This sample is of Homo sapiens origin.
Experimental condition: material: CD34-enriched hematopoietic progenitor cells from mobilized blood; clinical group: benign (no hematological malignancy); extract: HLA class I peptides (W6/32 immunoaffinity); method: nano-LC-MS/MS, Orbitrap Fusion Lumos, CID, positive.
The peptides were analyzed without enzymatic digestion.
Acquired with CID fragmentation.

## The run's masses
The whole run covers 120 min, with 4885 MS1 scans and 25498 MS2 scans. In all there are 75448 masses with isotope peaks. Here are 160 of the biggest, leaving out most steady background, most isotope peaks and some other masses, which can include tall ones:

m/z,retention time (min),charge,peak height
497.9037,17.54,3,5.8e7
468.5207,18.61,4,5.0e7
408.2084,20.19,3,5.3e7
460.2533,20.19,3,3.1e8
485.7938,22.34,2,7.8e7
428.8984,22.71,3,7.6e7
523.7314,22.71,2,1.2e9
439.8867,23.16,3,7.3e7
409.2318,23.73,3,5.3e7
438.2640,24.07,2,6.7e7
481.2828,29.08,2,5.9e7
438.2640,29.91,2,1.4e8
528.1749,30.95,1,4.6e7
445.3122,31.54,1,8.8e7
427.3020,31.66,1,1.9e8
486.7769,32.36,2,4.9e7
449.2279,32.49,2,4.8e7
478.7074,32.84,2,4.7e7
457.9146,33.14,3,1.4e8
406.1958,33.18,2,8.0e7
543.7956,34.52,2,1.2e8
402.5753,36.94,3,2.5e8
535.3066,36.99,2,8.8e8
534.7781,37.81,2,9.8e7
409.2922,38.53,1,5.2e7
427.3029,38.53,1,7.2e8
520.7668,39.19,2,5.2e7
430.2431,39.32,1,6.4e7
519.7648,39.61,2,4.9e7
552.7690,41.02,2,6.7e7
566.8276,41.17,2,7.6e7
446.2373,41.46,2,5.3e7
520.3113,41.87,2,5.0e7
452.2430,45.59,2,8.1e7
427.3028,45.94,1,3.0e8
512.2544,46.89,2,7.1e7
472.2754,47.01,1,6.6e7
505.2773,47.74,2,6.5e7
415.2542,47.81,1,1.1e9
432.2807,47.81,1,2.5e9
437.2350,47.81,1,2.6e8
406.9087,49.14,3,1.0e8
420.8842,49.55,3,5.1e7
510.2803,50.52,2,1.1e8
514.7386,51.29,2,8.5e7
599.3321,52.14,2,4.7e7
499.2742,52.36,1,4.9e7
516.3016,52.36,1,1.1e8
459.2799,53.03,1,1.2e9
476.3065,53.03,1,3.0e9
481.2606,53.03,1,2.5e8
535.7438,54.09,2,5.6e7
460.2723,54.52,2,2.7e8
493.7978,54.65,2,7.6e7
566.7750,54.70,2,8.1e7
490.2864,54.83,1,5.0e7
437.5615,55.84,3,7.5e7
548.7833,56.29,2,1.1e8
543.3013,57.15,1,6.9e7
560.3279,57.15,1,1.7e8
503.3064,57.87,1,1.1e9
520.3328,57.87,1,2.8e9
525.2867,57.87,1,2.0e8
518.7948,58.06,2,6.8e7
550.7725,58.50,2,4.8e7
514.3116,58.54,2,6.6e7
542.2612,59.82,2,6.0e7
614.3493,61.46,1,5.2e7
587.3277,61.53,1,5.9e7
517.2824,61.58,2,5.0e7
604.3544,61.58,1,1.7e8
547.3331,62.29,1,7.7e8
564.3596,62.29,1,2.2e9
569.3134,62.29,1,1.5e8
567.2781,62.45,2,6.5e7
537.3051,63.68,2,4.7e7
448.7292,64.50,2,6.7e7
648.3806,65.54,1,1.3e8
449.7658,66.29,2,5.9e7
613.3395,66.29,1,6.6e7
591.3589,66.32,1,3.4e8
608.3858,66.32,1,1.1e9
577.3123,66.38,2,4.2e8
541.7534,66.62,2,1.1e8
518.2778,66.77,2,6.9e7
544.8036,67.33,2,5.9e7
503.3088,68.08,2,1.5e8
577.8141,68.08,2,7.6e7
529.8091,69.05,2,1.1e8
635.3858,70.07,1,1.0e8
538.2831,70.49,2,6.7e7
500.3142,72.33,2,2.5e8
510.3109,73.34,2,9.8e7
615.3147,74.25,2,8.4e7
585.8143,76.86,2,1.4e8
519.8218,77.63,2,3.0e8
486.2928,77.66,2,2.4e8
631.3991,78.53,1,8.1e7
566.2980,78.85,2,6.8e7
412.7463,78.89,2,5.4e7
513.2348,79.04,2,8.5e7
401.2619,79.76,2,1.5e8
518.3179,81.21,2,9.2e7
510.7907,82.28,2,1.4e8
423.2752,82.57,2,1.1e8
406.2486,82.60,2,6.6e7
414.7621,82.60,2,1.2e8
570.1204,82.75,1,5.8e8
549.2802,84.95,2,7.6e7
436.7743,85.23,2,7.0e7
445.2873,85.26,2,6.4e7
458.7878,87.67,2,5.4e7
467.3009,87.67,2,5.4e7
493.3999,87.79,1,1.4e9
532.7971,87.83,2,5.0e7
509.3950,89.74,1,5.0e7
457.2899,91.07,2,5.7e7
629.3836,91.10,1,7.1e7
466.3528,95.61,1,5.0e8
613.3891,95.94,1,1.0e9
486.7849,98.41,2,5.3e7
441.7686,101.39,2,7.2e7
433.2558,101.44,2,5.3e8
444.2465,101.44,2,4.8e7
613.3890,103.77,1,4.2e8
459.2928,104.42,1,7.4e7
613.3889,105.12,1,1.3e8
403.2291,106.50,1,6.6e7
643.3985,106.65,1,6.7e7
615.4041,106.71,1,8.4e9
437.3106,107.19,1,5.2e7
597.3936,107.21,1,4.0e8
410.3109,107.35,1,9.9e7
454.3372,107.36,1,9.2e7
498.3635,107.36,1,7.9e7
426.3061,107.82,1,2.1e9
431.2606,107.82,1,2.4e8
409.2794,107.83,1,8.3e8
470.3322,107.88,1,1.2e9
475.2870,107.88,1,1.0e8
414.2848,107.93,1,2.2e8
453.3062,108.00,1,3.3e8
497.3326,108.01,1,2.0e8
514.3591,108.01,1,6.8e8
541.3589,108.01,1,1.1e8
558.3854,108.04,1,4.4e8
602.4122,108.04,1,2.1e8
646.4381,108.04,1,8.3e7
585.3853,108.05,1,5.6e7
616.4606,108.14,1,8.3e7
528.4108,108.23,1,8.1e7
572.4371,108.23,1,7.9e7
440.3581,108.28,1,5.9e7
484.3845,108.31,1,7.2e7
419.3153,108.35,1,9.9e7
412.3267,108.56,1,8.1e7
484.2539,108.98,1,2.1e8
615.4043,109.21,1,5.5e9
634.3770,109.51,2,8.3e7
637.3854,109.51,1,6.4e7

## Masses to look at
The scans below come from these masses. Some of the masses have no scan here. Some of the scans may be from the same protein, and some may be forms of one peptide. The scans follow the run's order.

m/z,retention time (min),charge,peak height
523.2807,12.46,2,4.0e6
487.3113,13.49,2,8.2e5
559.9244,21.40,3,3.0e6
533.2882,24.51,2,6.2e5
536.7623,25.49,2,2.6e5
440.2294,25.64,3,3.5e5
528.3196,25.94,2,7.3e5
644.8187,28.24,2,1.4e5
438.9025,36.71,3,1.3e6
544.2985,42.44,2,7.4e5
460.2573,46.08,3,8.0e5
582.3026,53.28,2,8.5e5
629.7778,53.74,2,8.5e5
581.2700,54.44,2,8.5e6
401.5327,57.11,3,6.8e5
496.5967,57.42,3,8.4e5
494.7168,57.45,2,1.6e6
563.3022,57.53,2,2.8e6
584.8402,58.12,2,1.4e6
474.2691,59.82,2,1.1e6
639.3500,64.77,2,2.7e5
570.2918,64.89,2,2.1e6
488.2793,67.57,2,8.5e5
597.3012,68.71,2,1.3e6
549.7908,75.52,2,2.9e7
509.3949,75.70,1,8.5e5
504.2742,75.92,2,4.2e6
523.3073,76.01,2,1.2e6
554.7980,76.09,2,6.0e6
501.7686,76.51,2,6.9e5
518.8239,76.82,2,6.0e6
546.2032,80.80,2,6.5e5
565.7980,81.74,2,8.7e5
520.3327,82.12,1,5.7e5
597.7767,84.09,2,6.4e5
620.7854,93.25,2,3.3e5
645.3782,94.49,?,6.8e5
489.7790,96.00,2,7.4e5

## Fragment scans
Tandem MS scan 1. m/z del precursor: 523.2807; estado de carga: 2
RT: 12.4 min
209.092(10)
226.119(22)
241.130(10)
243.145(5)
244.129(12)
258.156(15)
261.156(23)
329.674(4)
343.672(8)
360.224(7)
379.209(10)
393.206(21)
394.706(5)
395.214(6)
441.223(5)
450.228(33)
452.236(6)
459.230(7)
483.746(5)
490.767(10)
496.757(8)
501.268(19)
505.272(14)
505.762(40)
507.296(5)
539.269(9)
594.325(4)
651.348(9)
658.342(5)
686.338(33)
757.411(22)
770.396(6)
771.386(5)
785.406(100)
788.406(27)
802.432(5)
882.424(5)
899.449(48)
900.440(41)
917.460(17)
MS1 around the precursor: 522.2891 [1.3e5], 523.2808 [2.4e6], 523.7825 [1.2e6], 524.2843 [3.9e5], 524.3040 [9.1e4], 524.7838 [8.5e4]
Peaks accounted for: 261.16 is y2 +NK; 360.22 is y3 +V; 507.30 is y4 +F; 594.33 is y5 +S; 651.35 is y6 +G; 788.41 is y7 +H; 394.71 is y7^2+; 258.16 is b2 +TR; 395.21 is b3 +H; 452.24 is b4 +G; 539.27 is b5 +S; 686.34 is b6 +F; 343.67 is b6^2+; 785.41 is b7 +V; 393.21 is b7^2+; 899.45 is b8 +N; 450.23 is b8^2+; 243.15 is y2-H2O; 244.13 is y2-NH3; 770.40 is y7-H2O; 771.39 is y7-NH3; 241.13 is b2-NH3; 882.42 is b8-NH3; 441.22 is b8-H2O^2+; 658.34 is a6; 757.41 is a7
Possible peptides:
1. TRHGSFVNK | 0.99
Protein: SHC-transforming protein 1 (SHC1, P29353)

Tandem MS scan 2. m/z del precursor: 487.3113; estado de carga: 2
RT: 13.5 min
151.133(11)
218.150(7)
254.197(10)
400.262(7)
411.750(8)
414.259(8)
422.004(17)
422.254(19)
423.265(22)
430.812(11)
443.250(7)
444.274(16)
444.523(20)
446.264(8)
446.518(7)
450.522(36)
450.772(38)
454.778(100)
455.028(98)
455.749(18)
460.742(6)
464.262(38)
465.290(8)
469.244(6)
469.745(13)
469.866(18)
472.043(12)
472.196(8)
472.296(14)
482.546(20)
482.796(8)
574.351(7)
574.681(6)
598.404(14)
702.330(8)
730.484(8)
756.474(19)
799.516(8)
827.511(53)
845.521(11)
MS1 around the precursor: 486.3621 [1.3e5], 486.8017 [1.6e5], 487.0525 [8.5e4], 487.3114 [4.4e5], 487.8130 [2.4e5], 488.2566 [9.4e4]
Peaks accounted for: 218.15 is y2 +AK; 730.48 is y7; 598.40 is b5; 756.47 is b7 +SA; 827.51 is b8 +A; 414.26 is b8^2+; 799.52 is a8
Possible peptides:
1. SRKLLSAAK | 0.90
Protein: Talin-1 (TLN1, Q9Y490)

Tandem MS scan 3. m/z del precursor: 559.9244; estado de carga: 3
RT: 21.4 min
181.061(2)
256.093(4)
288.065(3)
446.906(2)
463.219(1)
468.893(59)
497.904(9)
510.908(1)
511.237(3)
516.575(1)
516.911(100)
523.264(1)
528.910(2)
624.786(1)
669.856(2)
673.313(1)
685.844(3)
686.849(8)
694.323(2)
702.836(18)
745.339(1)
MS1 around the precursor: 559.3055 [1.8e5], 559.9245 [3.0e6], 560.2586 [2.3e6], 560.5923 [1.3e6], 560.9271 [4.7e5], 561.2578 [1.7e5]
Peaks accounted for: no assignments
Possible peptides: no reliable match

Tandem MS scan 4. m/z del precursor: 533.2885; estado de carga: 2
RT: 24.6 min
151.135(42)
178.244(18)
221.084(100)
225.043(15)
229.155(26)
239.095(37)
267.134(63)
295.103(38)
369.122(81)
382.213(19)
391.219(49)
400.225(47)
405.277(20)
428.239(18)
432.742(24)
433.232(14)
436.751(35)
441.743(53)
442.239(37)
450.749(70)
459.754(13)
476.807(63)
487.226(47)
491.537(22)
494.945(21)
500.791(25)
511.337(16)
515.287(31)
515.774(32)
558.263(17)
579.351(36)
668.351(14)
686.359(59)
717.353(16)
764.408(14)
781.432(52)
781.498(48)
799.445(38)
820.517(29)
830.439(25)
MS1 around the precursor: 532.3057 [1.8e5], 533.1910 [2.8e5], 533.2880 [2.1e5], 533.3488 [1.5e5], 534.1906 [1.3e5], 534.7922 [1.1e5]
Peaks accounted for: 267.13 is y2 +TF; 579.35 is y5 +AKI; 487.23 is b4; 558.26 is b5 +A; 686.36 is b6 +K; 799.45 is b7 +I; 400.23 is b7^2+; 450.75 is b8^2+ +T; 668.35 is b6-H2O; 781.43 is b7-H2O; 391.22 is b7-H2O^2+; 441.74 is b8-H2O^2+; 442.24 is b8-NH3^2+
Possible peptides:
1. QRSDAKITF | 0.99
Protein: Isopentenyl-diphosphate Delta-isomerase 1 (IDI1, Q13907)

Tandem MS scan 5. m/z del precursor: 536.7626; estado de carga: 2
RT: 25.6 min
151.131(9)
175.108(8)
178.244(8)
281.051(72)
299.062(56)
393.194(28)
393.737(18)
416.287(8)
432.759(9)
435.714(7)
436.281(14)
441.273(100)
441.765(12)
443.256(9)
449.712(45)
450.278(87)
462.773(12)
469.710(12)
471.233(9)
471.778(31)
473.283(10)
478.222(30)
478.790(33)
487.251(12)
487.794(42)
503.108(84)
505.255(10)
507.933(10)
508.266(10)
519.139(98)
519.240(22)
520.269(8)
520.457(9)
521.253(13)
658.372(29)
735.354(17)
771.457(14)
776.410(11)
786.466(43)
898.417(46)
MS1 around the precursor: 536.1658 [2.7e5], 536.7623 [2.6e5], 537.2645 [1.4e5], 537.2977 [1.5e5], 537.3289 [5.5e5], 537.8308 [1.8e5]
Peaks accounted for: 175.11 is y2 +GV; 735.35 is b6; 898.42 is b7 +Y; 449.71 is b7^2+; 478.22 is b8^2+ +G; 469.71 is b8-NH3^2+
Possible peptides:
1. HLQQNNYGV | 0.90
Protein: Activity-dependent neuroprotector homeobox protein (ADNP, Q9H2P0)

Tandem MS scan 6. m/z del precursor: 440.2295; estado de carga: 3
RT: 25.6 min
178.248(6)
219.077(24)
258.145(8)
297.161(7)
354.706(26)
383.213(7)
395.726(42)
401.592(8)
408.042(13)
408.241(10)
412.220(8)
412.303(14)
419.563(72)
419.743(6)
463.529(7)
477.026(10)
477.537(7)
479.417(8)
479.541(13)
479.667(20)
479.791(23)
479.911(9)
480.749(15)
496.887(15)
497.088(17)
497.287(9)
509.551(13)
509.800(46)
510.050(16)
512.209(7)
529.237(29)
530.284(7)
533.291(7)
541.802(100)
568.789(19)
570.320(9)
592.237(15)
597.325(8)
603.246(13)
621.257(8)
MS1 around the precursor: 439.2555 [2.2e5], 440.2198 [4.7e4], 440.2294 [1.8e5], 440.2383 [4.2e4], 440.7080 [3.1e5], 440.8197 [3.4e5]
Peaks accounted for: no assignments
Possible peptides: not identified

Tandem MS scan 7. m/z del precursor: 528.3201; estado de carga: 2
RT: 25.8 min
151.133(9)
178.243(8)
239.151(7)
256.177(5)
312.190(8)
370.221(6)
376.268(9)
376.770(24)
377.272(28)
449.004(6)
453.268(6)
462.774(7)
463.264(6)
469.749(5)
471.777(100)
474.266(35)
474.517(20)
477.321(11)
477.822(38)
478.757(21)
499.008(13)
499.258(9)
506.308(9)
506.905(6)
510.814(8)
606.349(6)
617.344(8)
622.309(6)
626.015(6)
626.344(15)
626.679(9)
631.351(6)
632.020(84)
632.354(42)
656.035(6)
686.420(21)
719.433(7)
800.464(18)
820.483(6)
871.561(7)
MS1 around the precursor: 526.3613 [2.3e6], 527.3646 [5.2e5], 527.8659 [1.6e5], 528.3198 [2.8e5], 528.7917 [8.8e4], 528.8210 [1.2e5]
Peaks accounted for: 686.42 is y6; 800.46 is y7 +N; 256.18 is b2 +VR; 370.22 is b3 +N; 312.19 is b5^2+ +PR; 462.77 is b8^2+ +ITS; 239.15 is b2-NH3; 606.35 is b5-NH3; 719.43 is b6-NH3; 820.48 is b7-NH3
Possible peptides:
1. VRNPRITSL | 0.90
Protein: Centrosomal protein of 192 kDa (CEP192, Q8TEP8)

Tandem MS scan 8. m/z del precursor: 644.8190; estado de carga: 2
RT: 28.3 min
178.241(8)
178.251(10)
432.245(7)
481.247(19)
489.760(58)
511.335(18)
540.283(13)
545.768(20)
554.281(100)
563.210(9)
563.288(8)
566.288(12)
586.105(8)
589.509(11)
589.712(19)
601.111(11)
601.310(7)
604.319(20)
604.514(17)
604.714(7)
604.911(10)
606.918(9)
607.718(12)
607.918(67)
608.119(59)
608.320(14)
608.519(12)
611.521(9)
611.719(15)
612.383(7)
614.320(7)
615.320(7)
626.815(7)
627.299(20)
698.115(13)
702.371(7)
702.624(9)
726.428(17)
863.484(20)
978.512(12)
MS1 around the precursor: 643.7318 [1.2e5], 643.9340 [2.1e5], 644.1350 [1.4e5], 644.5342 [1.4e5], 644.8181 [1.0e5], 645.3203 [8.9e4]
Peaks accounted for: 563.21 is y4; 511.34 is b5; 612.38 is b6 +T; 726.43 is b7 +N; 863.48 is b8 +H; 432.25 is b8^2+; 978.51 is b9 +D; 489.76 is b9^2+; 554.28 is b10^2+ +E; 481.25 is b9-NH3^2+; 545.77 is b10-NH3^2+
Possible peptides:
1. ARIGITNHDEY | 0.99
Protein: Talin-1 (TLN1, Q9Y490)

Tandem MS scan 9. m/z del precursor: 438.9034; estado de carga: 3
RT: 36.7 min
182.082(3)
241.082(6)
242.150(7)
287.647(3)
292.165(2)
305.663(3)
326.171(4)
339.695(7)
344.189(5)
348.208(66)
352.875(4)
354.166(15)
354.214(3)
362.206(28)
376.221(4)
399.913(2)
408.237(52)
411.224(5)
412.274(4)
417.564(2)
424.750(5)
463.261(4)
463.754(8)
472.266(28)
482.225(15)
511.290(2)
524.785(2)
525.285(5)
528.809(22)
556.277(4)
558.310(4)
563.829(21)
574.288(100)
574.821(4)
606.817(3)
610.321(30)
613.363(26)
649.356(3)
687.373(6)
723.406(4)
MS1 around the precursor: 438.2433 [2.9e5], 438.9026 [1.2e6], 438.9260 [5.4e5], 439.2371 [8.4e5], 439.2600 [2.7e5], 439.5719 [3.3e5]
Peaks accounted for: 182.08 is y1 +Y; 411.22 is y3 +KT; 574.29 is y4 +Y; 287.65 is y4^2+; 687.37 is y5 +I; 344.19 is y5^2+; 408.24 is y6^2+ +K; 472.27 is y7^2+ +Q; 528.81 is y8^2+ +L; 352.88 is y8^3+; 556.28 is y4-H2O; 463.26 is y7-H2O^2+; 463.75 is y7-NH3^2+; 241.08 is b2-H2O; 354.17 is b3-H2O; 482.23 is b4-H2O; 610.32 is b5-H2O; 305.66 is b5-H2O^2+; 723.41 is b6-H2O; 362.21 is b6-H2O^2+; 558.31 is b9-H2O^2+; 242.15 is int LQ; 292.17 is int YK
Possible peptides:
1. EELQKIYKTY | 0.99
Protein: Sorting nexin-14 (SNX14, Q9Y5W7)

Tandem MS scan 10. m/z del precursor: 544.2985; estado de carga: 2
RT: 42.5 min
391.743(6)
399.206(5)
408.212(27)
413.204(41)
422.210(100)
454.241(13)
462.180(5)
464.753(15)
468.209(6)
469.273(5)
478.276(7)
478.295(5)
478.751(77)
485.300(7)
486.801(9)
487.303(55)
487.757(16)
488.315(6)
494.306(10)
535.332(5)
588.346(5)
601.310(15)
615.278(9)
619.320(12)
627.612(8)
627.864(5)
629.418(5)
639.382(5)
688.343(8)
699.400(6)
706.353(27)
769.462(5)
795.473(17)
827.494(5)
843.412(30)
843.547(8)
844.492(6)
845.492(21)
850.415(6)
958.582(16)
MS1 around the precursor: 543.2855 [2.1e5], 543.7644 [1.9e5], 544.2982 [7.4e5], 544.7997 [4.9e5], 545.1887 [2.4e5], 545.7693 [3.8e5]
Peaks accounted for: 469.27 is y4; 619.32 is b5; 706.35 is b6 +S; 843.41 is b7 +H; 422.21 is b7^2+; 478.75 is b8^2+ +L; 601.31 is b5-H2O; 688.34 is b6-H2O; 413.20 is b7-H2O^2+
Possible peptides:
1. RFESVSHLI | 0.99
Protein: SHC-transforming protein 1 (SHC1, P29353)

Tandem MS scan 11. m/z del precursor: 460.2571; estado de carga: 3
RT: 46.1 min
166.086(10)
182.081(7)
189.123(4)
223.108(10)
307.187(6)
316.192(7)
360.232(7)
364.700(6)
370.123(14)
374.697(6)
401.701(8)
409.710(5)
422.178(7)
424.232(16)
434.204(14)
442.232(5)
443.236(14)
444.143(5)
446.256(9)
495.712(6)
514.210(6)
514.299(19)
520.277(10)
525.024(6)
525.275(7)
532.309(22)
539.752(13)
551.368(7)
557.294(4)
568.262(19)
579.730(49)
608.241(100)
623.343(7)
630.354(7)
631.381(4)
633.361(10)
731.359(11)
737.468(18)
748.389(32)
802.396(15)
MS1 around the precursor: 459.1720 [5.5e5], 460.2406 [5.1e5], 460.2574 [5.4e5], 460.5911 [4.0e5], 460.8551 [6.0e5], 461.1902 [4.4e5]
Peaks accounted for: 532.31 is y5; 631.38 is y6 +V; 316.19 is y6^2+; 520.28 is b4; 633.36 is b5 +I; 748.39 is b6 +D; 374.70 is b6^2+; 424.23 is b7^2+ +V; 630.35 is b11^2+; 514.30 is y5-H2O; 307.19 is y6-H2O^2+; 364.70 is y7-H2O^2+; 731.36 is b6-NH3
Possible peptides:
1. KLYDIDVAKVNT | 0.90
Protein: Large ribosomal subunit protein uL23 (RPL23A, P62750)

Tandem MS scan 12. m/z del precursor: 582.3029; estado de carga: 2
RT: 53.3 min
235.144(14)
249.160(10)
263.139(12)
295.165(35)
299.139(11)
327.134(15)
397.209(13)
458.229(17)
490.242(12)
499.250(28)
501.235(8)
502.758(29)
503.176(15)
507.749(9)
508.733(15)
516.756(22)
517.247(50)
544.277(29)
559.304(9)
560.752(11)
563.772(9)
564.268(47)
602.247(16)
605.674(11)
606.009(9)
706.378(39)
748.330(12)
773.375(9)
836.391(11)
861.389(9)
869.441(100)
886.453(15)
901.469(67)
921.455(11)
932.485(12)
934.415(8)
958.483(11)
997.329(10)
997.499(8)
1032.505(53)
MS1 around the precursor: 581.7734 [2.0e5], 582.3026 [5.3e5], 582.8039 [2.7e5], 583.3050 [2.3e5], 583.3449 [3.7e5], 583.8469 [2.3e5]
Peaks accounted for: 295.17 is y2 +YI; 458.23 is y3 +Y; 773.38 is y6 +DSI; 901.47 is y7 +K; 263.14 is b2 +VY; 706.38 is b6; 869.44 is b7 +Y; 1032.51 is b8 +Y; 516.76 is b8^2+; 507.75 is b8-H2O^2+; 235.14 is a2; 299.14 is int YY-CO; 327.13 is int YY
Possible peptides:
1. VYKDSIYYI | 0.99
Protein: Kelch repeat and BTB domain-containing protein 8 (KBTBD8, Q8NFY9)

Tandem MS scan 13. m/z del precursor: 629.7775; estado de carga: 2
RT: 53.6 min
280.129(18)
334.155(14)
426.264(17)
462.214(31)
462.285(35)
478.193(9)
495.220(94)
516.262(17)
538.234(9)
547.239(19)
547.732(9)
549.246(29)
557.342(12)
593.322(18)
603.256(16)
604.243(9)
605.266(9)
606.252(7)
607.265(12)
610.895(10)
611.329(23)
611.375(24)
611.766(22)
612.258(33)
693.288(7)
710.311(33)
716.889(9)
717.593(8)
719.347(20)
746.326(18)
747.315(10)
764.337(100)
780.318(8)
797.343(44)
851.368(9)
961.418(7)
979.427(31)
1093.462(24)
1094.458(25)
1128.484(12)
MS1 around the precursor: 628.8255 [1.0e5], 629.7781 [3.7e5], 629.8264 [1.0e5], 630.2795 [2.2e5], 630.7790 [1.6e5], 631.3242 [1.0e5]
Peaks accounted for: 280.13 is y2 +NF; 495.22 is y4 +SQ; 710.31 is y6 +SQ; 797.34 is y7 +S; 334.16 is b2 +FW; 462.21 is b3 +Q; 549.25 is b4 +S; 764.34 is b6 +SQ; 851.37 is b7 +S; 979.43 is b8 +Q; 1093.46 is b9 +N; 478.19 is y4-NH3; 605.27 is y5-H2O; 606.25 is y5-NH3; 693.29 is y6-NH3; 780.32 is y7-NH3; 1094.46 is y9-NH3; 746.33 is b6-H2O; 747.32 is b6-NH3; 961.42 is b8-H2O
Possible peptides:
1. FWQSSQSQNF | 0.99
Protein: Torsin-1A-interacting protein 1 (TOR1AIP1, Q5JTV8)

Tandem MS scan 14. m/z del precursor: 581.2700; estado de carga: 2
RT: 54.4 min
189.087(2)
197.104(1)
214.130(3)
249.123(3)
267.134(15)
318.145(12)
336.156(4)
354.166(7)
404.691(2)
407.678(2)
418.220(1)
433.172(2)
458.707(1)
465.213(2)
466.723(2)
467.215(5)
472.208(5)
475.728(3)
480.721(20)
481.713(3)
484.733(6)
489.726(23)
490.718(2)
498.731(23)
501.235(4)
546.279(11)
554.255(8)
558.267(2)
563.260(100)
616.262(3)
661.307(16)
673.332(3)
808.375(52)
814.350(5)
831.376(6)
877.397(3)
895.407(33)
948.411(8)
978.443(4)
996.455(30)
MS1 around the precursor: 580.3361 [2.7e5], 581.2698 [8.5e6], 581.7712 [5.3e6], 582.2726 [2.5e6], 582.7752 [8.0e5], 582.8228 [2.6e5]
Peaks accounted for: 267.13 is y2 +TF; 354.17 is y3 +S; 501.24 is y4 +F; 616.26 is y5 +D; 948.41 is y8 +FGQ; 214.13 is b2 +GR; 418.22 is b4 +FG; 546.28 is b5 +Q; 661.31 is b6 +D; 808.38 is b7 +F; 404.69 is b7^2+; 895.41 is b8 +S; 996.46 is b9 +T; 498.73 is b9^2+; 249.12 is y2-H2O; 336.16 is y3-H2O; 197.10 is b2-NH3; 877.40 is b8-H2O; 978.44 is b9-H2O; 489.73 is b9-H2O^2+; 189.09 is int ST
Possible peptides:
1. GRFGQDFSTF | 0.99
Protein: Talin-1 (TLN1, Q9Y490)

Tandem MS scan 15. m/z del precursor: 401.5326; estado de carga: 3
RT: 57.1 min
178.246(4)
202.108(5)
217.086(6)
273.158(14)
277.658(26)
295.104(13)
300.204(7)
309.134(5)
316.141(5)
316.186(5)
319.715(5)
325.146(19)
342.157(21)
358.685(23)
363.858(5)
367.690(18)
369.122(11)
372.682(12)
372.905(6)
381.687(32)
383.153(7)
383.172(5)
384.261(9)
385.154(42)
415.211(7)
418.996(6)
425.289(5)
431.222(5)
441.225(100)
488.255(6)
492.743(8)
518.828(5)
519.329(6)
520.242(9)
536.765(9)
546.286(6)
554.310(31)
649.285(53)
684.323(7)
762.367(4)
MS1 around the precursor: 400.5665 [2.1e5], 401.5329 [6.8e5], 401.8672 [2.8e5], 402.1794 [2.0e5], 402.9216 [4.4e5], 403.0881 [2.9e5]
Peaks accounted for: 342.16 is y2 +HW; 441.23 is y3 +V; 554.31 is y4 +L; 277.66 is y4^2+; 520.24 is b4; 649.29 is b5 +E; 325.15 is b5^2+; 762.37 is b6 +L; 381.69 is b6^2+; 431.22 is b7^2+ +V; 316.14 is b5-H2O^2+; 372.68 is b6-H2O^2+
Possible peptides:
1. KEFDELVHW | 0.99
Protein: Probable ATP-dependent RNA helicase DDX60 (DDX60, Q8IY21)

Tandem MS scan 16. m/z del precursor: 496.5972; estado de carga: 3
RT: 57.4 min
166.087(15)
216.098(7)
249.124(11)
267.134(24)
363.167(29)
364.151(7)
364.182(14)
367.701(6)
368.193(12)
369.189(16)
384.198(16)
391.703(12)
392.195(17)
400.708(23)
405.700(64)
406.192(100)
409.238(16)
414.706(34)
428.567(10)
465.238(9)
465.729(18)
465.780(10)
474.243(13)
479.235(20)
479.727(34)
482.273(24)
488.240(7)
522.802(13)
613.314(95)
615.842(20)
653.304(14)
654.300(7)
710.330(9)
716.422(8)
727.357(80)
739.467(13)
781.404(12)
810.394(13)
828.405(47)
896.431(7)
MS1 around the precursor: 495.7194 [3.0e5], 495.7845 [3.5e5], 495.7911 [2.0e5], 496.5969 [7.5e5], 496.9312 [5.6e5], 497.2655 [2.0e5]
Peaks accounted for: 716.42 is y5; 409.24 is y6^2+ +T; 465.78 is y7^2+ +L; 522.80 is y8^2+ +N; 615.84 is y9^2+ +W; 653.30 is b5-H2O
Possible peptides:
1. QEWNLTNIKRW | 0.90
Protein: Talin-1 (TLN1, Q9Y490)

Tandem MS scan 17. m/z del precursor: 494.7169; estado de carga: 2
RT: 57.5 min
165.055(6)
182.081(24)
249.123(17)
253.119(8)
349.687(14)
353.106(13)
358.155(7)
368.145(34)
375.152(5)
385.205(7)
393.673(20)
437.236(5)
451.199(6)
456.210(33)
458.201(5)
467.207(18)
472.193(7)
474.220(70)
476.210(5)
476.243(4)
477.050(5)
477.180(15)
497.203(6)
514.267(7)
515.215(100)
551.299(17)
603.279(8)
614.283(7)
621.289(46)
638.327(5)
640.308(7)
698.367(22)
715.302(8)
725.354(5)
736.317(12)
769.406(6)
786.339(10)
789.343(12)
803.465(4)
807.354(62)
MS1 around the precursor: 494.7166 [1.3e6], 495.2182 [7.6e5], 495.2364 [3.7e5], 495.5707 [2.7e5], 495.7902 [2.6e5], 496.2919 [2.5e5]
Peaks accounted for: 182.08 is y1 +Y; 253.12 is y2 +A; 368.15 is y3 +D; 515.22 is y4 +F; 614.28 is y5 +V; 375.15 is b4; 474.22 is b5 +V; 621.29 is b6 +F; 736.32 is b7 +D; 807.35 is b8 +A; 497.20 is y4-H2O; 456.21 is b5-H2O; 603.28 is b6-H2O; 789.34 is b8-H2O
Possible peptides:
1. SEASVFDAY | 0.99
Protein: Small ribosomal subunit protein eS26 (RPS26, P62854)

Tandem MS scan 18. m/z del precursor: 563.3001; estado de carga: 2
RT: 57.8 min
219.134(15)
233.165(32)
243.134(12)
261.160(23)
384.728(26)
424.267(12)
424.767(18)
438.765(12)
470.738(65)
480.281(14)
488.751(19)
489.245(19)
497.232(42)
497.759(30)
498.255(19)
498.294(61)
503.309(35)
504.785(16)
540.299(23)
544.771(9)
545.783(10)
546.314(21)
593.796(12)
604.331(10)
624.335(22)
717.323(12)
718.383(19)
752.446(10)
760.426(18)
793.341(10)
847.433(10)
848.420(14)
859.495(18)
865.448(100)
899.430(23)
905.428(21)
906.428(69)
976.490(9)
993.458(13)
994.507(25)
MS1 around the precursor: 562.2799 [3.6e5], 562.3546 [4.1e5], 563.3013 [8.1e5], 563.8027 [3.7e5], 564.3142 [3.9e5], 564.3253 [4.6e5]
Peaks accounted for: 604.33 is y5; 718.38 is y6 +N; 865.45 is y7 +F; 261.16 is b2 +FL; 994.51 is b8; 497.76 is b8^2+; 847.43 is y7-H2O; 848.42 is y7-NH3; 976.49 is b8-H2O; 488.75 is b8-H2O^2+; 489.25 is b8-NH3^2+; 233.17 is a2
Possible peptides:
1. FLFNTENKL | 0.99
Protein: Isopentenyl-diphosphate Delta-isomerase 1 (IDI1, Q13907)

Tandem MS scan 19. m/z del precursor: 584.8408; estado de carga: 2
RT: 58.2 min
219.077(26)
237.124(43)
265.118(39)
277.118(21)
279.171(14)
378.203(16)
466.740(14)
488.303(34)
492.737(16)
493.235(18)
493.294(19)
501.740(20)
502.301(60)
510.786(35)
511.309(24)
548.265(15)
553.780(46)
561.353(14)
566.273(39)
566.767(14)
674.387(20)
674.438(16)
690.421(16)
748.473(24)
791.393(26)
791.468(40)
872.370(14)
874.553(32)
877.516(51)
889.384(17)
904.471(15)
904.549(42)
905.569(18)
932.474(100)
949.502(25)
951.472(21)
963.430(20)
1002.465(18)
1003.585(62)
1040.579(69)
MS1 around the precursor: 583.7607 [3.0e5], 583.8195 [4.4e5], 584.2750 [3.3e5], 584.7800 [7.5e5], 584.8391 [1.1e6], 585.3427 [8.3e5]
Peaks accounted for: 279.17 is y2 +LF; 748.47 is y6; 877.52 is y7 +E; 1040.58 is y8 +Y; 502.30 is b8^2+; 493.29 is b8-H2O^2+
Possible peptides:
1. KYESIRLLF | 0.99
Protein: Sorting nexin-14 (SNX14, Q9Y5W7)
Further peaks fit a co-eluting peptide: TYITSKPIVF, charge 2, m/z 584.83; its peaks: 265.12 is b2; 378.20 is b3; 690.42 is y6; 791.47 is y7; 904.55 is y8; 1003.59 is b9

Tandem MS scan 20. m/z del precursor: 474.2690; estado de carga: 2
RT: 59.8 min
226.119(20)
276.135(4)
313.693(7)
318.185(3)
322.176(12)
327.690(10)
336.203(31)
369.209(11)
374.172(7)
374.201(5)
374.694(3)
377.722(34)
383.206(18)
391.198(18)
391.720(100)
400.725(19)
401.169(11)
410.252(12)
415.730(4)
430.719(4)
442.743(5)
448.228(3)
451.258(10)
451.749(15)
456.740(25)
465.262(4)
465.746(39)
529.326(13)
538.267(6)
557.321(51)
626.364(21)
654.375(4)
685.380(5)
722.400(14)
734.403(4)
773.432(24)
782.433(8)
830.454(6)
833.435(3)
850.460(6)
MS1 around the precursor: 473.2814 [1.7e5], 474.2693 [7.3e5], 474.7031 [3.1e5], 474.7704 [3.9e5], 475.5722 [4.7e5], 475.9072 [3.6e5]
Peaks accounted for: 322.18 is y3 +FGV; 734.40 is y7; 626.36 is b6; 773.43 is b7 +F; 830.45 is b8 +G; 415.73 is b8^2+; 465.26 is p-H2O^2+
Possible peptides:
1. GRIEGLFGV | 0.90
Protein: NEDD4-binding protein 1 (N4BP1, O75113)

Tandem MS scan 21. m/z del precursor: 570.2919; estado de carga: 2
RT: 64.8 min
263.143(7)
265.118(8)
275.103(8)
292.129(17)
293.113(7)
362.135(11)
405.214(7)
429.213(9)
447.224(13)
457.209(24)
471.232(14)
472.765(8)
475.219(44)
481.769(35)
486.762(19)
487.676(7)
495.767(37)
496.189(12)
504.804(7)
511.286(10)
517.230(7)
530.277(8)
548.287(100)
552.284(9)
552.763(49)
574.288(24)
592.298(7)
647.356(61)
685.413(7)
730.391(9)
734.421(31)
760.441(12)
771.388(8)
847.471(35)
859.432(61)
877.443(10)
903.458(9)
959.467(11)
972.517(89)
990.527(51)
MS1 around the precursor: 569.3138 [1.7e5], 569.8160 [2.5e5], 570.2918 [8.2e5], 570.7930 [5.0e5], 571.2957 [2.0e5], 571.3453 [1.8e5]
Peaks accounted for: 263.14 is y2 +LM; 548.29 is y4 +RE; 647.36 is y5 +V; 760.44 is y6 +L; 847.47 is y7 +S; 293.11 is b2 +EY; 592.30 is b5 +SLV; 877.44 is b7 +RE; 990.53 is b8 +L; 495.77 is b8^2+; 530.28 is y4-H2O; 275.10 is b2-H2O; 362.14 is b3-H2O; 475.22 is b4-H2O; 574.29 is b5-H2O; 730.39 is b6-H2O; 859.43 is b7-H2O; 972.52 is b8-H2O; 486.76 is b8-H2O^2+; 265.12 is a2
Possible peptides:
1. EYSLVRELM | 0.99
Protein: Talin-1 (TLN1, Q9Y490)

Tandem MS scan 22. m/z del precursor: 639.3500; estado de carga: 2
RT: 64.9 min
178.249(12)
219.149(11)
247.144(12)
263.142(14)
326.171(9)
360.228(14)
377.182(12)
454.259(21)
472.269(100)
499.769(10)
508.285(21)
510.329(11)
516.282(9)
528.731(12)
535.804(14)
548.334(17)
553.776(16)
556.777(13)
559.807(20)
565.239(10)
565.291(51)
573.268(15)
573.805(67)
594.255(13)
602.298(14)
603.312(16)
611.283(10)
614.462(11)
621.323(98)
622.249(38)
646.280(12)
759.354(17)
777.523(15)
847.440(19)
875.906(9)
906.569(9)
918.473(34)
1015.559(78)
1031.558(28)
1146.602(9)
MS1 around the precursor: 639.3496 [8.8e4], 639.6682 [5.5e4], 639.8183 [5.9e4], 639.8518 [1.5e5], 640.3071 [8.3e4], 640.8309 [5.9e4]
Peaks accounted for: 263.14 is y2 +MI; 847.44 is y7; 918.47 is y8 +A; 1031.56 is y9 +L; 516.28 is y9^2+; 247.14 is b2 +VF; 360.23 is b3 +L; 1015.56 is b9; 508.29 is b9^2+; 1146.60 is b10 +M; 573.81 is b10^2+; 499.77 is b9-NH3^2+; 565.29 is b10-NH3^2+; 219.15 is a2
Possible peptides:
1. VFLANKDNLMI | 0.99
Protein: TRAF3-interacting JNK-activating modulator (TRAF3IP3, Q9Y228)

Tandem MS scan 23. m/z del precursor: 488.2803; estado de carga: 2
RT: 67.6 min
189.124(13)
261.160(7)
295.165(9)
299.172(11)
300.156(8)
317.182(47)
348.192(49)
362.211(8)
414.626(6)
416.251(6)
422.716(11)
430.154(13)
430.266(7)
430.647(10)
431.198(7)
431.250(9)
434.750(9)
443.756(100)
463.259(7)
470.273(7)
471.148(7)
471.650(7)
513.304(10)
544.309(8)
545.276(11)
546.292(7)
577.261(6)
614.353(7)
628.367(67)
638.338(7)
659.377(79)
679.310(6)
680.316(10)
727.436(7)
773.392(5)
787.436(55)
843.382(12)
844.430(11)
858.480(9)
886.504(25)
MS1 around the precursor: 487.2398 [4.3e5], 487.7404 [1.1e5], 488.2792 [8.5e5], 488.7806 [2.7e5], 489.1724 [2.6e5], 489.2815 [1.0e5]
Peaks accounted for: 189.12 is y2 +VA; 317.18 is y3 +Q; 430.27 is y4 +L; 628.37 is y6 +PT; 261.16 is b2 +FL; 348.19 is b3 +S; 546.29 is b5 +PT; 659.38 is b6 +L; 787.44 is b7 +Q; 886.50 is b8 +V; 299.17 is y3-H2O; 300.16 is y3-NH3; 513.30 is y5-H2O
Possible peptides:
1. FLSPTLQVA | 0.99
Protein: Bcl-2-like protein 15 (BCL2L15, Q5TBC7)

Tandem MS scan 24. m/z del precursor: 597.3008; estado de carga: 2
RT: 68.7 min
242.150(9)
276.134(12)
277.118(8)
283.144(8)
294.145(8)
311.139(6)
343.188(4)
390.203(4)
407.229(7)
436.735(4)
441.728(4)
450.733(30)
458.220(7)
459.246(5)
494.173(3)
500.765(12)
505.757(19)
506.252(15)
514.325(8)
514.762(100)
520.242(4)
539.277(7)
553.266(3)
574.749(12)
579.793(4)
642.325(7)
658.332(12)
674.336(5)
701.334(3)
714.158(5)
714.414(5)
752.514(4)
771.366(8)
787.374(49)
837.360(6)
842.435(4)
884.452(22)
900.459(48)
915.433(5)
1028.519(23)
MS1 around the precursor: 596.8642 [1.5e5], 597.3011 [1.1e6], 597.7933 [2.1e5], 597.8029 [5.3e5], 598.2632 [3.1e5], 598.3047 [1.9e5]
Peaks accounted for: 294.15 is y2 +QF; 407.23 is y3 +L; 343.19 is b2 +WR; 658.33 is b5 +SDL; 787.37 is b6 +E; 900.46 is b7 +L; 450.73 is b7^2+; 1028.52 is b8 +Q; 514.76 is b8^2+; 276.13 is y2-H2O; 277.12 is y2-NH3; 390.20 is y3-NH3; 441.73 is b7-H2O^2+; 505.76 is b8-H2O^2+; 506.25 is b8-NH3^2+; 242.15 is int LQ
Possible peptides:
1. WRSDLELQF | 0.99
Protein: Zinc finger MIZ domain-containing protein 1 (ZMIZ1, Q9ULJ6)
Further peaks fit a co-eluting peptide: FYLEGGFSKF, charge 2, m/z 597.80; its peaks: 311.14 is b2; 553.27 is b4; 642.33 is y6; 771.37 is y7; 884.45 is y8

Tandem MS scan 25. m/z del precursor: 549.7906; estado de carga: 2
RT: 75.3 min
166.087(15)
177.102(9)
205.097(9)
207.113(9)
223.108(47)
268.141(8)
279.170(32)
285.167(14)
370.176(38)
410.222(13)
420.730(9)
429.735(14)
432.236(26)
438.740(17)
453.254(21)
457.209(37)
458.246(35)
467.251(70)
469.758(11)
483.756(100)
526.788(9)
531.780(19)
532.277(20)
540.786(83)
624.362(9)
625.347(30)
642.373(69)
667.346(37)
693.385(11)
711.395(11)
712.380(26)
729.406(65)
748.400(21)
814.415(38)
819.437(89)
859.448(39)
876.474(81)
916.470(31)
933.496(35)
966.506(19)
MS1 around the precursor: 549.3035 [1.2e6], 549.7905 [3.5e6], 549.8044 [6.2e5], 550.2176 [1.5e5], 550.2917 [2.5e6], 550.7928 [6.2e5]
Peaks accounted for: 166.09 is y1 +F; 223.11 is y2 +G; 370.18 is y3 +F; 457.21 is y4 +S; 667.35 is y6 +PL; 814.42 is y7 +F; 285.17 is b2 +QR; 432.24 is b3 +F; 642.37 is b5 +PL; 729.41 is b6 +S; 876.47 is b7 +F; 438.74 is b7^2+; 933.50 is b8 +G; 467.25 is b8^2+; 205.10 is y2-H2O; 268.14 is b2-NH3; 624.36 is b5-H2O; 625.35 is b5-NH3; 711.40 is b6-H2O; 712.38 is b6-NH3; 859.45 is b7-NH3; 429.74 is b7-H2O^2+; 916.47 is b8-NH3; 458.25 is b8-H2O^2+; 540.79 is p-H2O^2+
Possible peptides:
1. QRFPLSFGF | 0.99
Protein: ER degradation-enhancing alpha-mannosidase-like protein 1 (EDEM1, Q92611)

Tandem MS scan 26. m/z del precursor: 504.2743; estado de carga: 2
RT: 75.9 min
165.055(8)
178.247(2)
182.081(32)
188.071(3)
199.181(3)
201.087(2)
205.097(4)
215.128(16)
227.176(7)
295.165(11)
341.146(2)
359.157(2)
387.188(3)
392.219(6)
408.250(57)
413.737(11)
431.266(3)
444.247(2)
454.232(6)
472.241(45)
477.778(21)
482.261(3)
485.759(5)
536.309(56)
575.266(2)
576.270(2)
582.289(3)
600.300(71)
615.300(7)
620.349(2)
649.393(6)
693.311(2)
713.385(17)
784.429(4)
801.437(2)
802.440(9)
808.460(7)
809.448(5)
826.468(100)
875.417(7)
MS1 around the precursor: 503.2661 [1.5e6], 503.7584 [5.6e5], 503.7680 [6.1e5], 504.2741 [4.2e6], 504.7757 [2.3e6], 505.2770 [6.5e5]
Peaks accounted for: 182.08 is y1 +Y; 295.17 is y2 +L; 408.25 is y3 +L; 536.31 is y4 +Q; 649.39 is y5 +L; 201.09 is b2 +AE; 359.16 is b4 +SA; 472.24 is b5 +L; 600.30 is b6 +Q; 713.39 is b7 +L; 826.47 is b8 +L; 341.15 is b4-H2O; 454.23 is b5-H2O; 582.29 is b6-H2O; 808.46 is b8-H2O; 809.45 is b8-NH3; 444.25 is a5; 199.18 is int LL-CO; 227.18 is int LL
Possible peptides:
1. AESALQLLY | 0.99
Protein: Talin-1 (TLN1, Q9Y490)
Further peaks fit a co-eluting peptide: AESVSTLIW, charge 2, m/z 503.27; its peaks: 205.10 is y1; 387.19 is b4; 431.27 is y3; 575.27 is b6; 801.44 is b8

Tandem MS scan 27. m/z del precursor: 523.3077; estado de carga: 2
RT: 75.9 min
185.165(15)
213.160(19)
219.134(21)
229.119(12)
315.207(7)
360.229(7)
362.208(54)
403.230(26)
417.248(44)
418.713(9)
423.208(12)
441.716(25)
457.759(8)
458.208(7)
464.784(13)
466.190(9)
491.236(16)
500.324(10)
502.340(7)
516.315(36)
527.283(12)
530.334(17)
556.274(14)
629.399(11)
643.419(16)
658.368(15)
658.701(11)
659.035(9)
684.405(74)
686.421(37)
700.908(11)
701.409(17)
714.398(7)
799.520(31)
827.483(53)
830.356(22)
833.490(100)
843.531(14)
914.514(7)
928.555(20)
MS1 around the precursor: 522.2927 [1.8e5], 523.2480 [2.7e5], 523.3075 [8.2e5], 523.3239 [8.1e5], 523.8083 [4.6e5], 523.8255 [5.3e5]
Peaks accounted for: 219.13 is y2 +SL; 843.53 is y7; 714.40 is b6; 827.48 is b7 +L; 914.51 is b8 +S; 457.76 is b8^2+
Possible peptides:
1. AMLERLLSL | 0.80
Protein: Kinesin-like protein KIF22 (KIF22, Q14807), if the peptide is right
Further peaks fit a co-eluting peptide: VLFGLLREV, charge 2, m/z 523.32; its peaks: 213.16 is b2; 360.23 is b3; 403.23 is y3; 417.25 is b4; 516.32 is y4; 530.33 is b5; 629.40 is y5; 643.42 is b6; 686.42 is y6; 799.52 is b7; 833.49 is y7

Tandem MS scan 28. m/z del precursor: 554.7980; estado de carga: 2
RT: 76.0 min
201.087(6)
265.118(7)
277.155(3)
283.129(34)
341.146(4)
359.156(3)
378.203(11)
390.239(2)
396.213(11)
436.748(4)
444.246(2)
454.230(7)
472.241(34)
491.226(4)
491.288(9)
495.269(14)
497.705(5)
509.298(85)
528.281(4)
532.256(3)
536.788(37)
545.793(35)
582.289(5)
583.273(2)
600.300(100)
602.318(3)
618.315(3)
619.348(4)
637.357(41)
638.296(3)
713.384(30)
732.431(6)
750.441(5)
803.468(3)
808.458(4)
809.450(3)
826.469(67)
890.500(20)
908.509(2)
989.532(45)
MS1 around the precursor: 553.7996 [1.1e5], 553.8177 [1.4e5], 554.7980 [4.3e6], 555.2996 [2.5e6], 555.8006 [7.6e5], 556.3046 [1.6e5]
Relative to scan 26, the neutral mass is about 101.05 Da heavier. Recurring here: that scan's b2, b4, b5, b6, b7 and b8. Moved by the same mass: that scan's y1 to 283.13 (y2 here), y2 to 396.21 (y3 here), y3 to 509.30 (y4 here), y4 to 637.36 (y5 here), y5 to 750.44 (y6 here).
Peaks accounted for: 283.13 is y2 +YT; 396.21 is y3 +L; 509.30 is y4 +L; 637.36 is y5 +Q; 750.44 is y6 +L; 908.51 is y8 +SA; 201.09 is b2 +AE; 359.16 is b4 +SA; 472.24 is b5 +L; 600.30 is b6 +Q; 713.38 is b7 +L; 826.47 is b8 +L; 989.53 is b9 +Y; 265.12 is y2-H2O; 378.20 is y3-H2O; 491.29 is y4-H2O; 619.35 is y5-H2O; 732.43 is y6-H2O; 803.47 is y7-H2O; 890.50 is y8-H2O; 341.15 is b4-H2O; 454.23 is b5-H2O; 582.29 is b6-H2O; 583.27 is b6-NH3; 808.46 is b8-H2O; 444.25 is a5; 545.79 is p-H2O^2+; 277.16 is int LY; 390.24 is int LLY
Possible peptides:
1. AESALQLLYT | 0.99
Protein: Talin-1 (TLN1, Q9Y490)

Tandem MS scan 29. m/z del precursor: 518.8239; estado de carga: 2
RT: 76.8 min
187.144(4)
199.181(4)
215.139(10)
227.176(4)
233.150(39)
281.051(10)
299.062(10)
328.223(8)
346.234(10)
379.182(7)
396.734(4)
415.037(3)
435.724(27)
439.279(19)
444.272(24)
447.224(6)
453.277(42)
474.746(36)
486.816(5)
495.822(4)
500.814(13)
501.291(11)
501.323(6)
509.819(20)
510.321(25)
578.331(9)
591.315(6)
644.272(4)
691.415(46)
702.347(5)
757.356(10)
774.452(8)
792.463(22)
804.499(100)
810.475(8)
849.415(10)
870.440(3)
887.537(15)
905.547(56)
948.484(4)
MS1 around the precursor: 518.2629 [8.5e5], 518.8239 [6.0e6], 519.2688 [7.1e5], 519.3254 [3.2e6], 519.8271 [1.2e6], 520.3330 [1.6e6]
Peaks accounted for: 233.15 is y2 +TL; 346.23 is y3 +L; 810.48 is y7; 227.18 is b2 +LL; 578.33 is b5 +DHV; 691.42 is b6 +L; 804.50 is b7 +L; 905.55 is b8 +T; 453.28 is b8^2+; 215.14 is y2-H2O; 328.22 is y3-H2O; 792.46 is y7-H2O; 396.73 is y7-H2O^2+; 887.54 is b8-H2O; 444.27 is b8-H2O^2+; 199.18 is a2; 509.82 is p-H2O^2+; 510.32 is p-H2O^2+ M+1
Possible peptides:
1. LLDHVLLTL | 0.99
Protein: Talin-1 (TLN1, Q9Y490)

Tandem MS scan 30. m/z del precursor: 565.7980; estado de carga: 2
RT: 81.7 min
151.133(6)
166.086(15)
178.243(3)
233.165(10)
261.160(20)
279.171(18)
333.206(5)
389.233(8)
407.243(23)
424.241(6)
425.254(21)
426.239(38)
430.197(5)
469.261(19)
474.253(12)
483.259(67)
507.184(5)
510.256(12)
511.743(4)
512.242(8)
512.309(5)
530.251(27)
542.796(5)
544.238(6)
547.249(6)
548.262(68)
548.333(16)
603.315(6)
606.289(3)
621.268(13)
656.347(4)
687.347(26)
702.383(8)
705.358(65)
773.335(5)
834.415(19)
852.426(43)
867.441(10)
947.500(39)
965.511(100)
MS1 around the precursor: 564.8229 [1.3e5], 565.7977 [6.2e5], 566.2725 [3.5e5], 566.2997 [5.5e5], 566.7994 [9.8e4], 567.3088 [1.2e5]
Peaks accounted for: 166.09 is y1 +F; 279.17 is y2 +L; 426.24 is y3 +F; 606.29 is b5; 705.36 is b6 +V; 852.43 is b7 +F; 965.51 is b8 +L; 483.26 is b8^2+; 261.16 is y2-H2O; 687.35 is b6-H2O; 834.42 is b7-H2O; 947.50 is b8-H2O; 474.25 is b8-H2O^2+
Possible peptides:
1. EEHPLVFLF | 0.99
Protein: Mitochondrial disaggregase (CLPB, Q9H078)

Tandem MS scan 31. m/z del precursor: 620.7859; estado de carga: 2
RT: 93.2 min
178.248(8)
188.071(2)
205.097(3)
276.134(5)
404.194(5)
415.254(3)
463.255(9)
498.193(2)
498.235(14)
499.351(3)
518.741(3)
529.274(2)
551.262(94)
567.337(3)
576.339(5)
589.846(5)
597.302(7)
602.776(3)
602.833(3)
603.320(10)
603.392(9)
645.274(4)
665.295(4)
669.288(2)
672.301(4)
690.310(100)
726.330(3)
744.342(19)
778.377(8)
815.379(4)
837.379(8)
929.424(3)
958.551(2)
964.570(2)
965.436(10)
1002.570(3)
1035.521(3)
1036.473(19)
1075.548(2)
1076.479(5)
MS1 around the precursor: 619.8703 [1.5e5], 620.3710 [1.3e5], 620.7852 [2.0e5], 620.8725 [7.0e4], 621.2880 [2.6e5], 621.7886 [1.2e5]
Peaks accounted for: 205.10 is y1 +W; 276.13 is y2 +A; 404.19 is y3 +Q; 551.26 is y4 +F; 690.31 is b6; 837.38 is b7 +F; 965.44 is b8 +Q; 1036.47 is b9 +A; 672.30 is b6-H2O
Possible peptides:
1. QEDFGIFQAW | 0.90
Protein: Interferon regulatory factor 3 (IRF3, Q14653)

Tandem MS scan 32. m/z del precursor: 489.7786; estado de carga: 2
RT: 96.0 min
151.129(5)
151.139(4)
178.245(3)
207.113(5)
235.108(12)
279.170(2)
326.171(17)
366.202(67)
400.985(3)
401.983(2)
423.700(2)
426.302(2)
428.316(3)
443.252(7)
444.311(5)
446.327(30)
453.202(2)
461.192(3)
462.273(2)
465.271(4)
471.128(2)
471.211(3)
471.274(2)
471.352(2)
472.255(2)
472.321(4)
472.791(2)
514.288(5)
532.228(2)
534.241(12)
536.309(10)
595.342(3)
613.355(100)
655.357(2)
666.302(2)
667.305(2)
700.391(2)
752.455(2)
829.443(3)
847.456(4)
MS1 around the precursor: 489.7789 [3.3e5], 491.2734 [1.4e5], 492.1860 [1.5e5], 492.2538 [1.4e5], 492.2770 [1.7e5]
Peaks accounted for: 279.17 is y2 +FL; 366.20 is y3 +S; 465.27 is y4 +V; 536.31 is y5 +A; 443.25 is b4; 514.29 is b5 +A; 613.36 is b6 +V; 700.39 is b7 +S; 847.46 is b8 +F; 595.34 is b6-H2O; 829.44 is b8-H2O; 207.11 is int SF-CO; 235.11 is int SF
Possible peptides:
1. SLLEAVSFL | 0.99
Protein: Phosphorylase b kinase gamma catalytic chain, liver/testis isoform (PHKG2, P15735)

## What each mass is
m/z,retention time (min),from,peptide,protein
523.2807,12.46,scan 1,TRHGSFVNK,SHC1
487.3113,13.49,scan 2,SRKLLSAAK,TLN1
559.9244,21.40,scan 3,unlabelled,-
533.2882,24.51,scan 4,QRSDAKITF,IDI1
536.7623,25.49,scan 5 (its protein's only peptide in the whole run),HLQQNNYGV,ADNP (rests on one peptide)
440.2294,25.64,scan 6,unlabelled,-
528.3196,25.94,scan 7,VRNPRITSL,CEP192
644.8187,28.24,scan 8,ARIGITNHDEY,TLN1
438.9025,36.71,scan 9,EELQKIYKTY,SNX14
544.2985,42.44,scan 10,RFESVSHLI,SHC1
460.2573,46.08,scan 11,KLYDIDVAKVNT,RPL23A
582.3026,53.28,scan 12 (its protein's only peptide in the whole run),VYKDSIYYI,KBTBD8 (rests on one peptide)
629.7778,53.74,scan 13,FWQSSQSQNF,TOR1AIP1
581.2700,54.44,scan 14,GRFGQDFSTF,TLN1
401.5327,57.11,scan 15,KEFDELVHW,DDX60
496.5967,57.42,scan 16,QEWNLTNIKRW,TLN1
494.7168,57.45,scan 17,SEASVFDAY,RPS26
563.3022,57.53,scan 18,FLFNTENKL,IDI1
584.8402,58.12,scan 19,KYESIRLLF,SNX14
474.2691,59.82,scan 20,GRIEGLFGV,N4BP1
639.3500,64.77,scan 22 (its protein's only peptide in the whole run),VFLANKDNLMI,TRAF3IP3 (rests on one peptide)
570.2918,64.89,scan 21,EYSLVRELM,TLN1
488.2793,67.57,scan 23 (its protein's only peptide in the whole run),FLSPTLQVA,BCL2L15 (rests on one peptide)
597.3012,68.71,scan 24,WRSDLELQF,ZMIZ1
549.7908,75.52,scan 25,QRFPLSFGF,EDEM1
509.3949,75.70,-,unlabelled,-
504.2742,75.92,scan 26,AESALQLLY,TLN1
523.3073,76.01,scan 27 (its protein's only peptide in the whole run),AMLERLLSL (uncertain),"KIF22, if the peptide is right (rests on one peptide)"
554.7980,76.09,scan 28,AESALQLLYT,TLN1
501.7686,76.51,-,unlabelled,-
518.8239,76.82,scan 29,LLDHVLLTL,TLN1
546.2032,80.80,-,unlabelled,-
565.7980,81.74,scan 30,EEHPLVFLF,CLPB
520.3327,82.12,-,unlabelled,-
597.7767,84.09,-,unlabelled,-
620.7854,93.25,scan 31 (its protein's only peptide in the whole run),QEDFGIFQAW,IRF3 (rests on one peptide)
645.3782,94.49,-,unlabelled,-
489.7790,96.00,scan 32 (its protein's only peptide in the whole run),SLLEAVSFL,PHKG2 (rests on one peptide)

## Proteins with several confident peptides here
- Scans 1 and 10: 2 peptides of SHC-transforming protein 1 (SHC1, P29353). These scans cover residues 135-143 and 548-556 of its 583 residues.
- Scans 2, 8, 14, 16, 21, 26, 28 and 29: 8 peptides of Talin-1 (TLN1, Q9Y490). These scans cover residues 117-134, 349-359, 853-861, 1272-1281, 1769-1778 and 2250-2258 of its 2541 residues.
- Scans 4 and 18: 2 peptides of Isopentenyl-diphosphate Delta-isomerase 1 (IDI1, Q13907). These scans cover residues 57-65 and 69-77 of its 227 residues.
- Scans 9 and 19: 2 peptides of Sorting nexin-14 (SNX14, Q9Y5W7). These scans cover residues 391-400 and 896-904 of its 946 residues.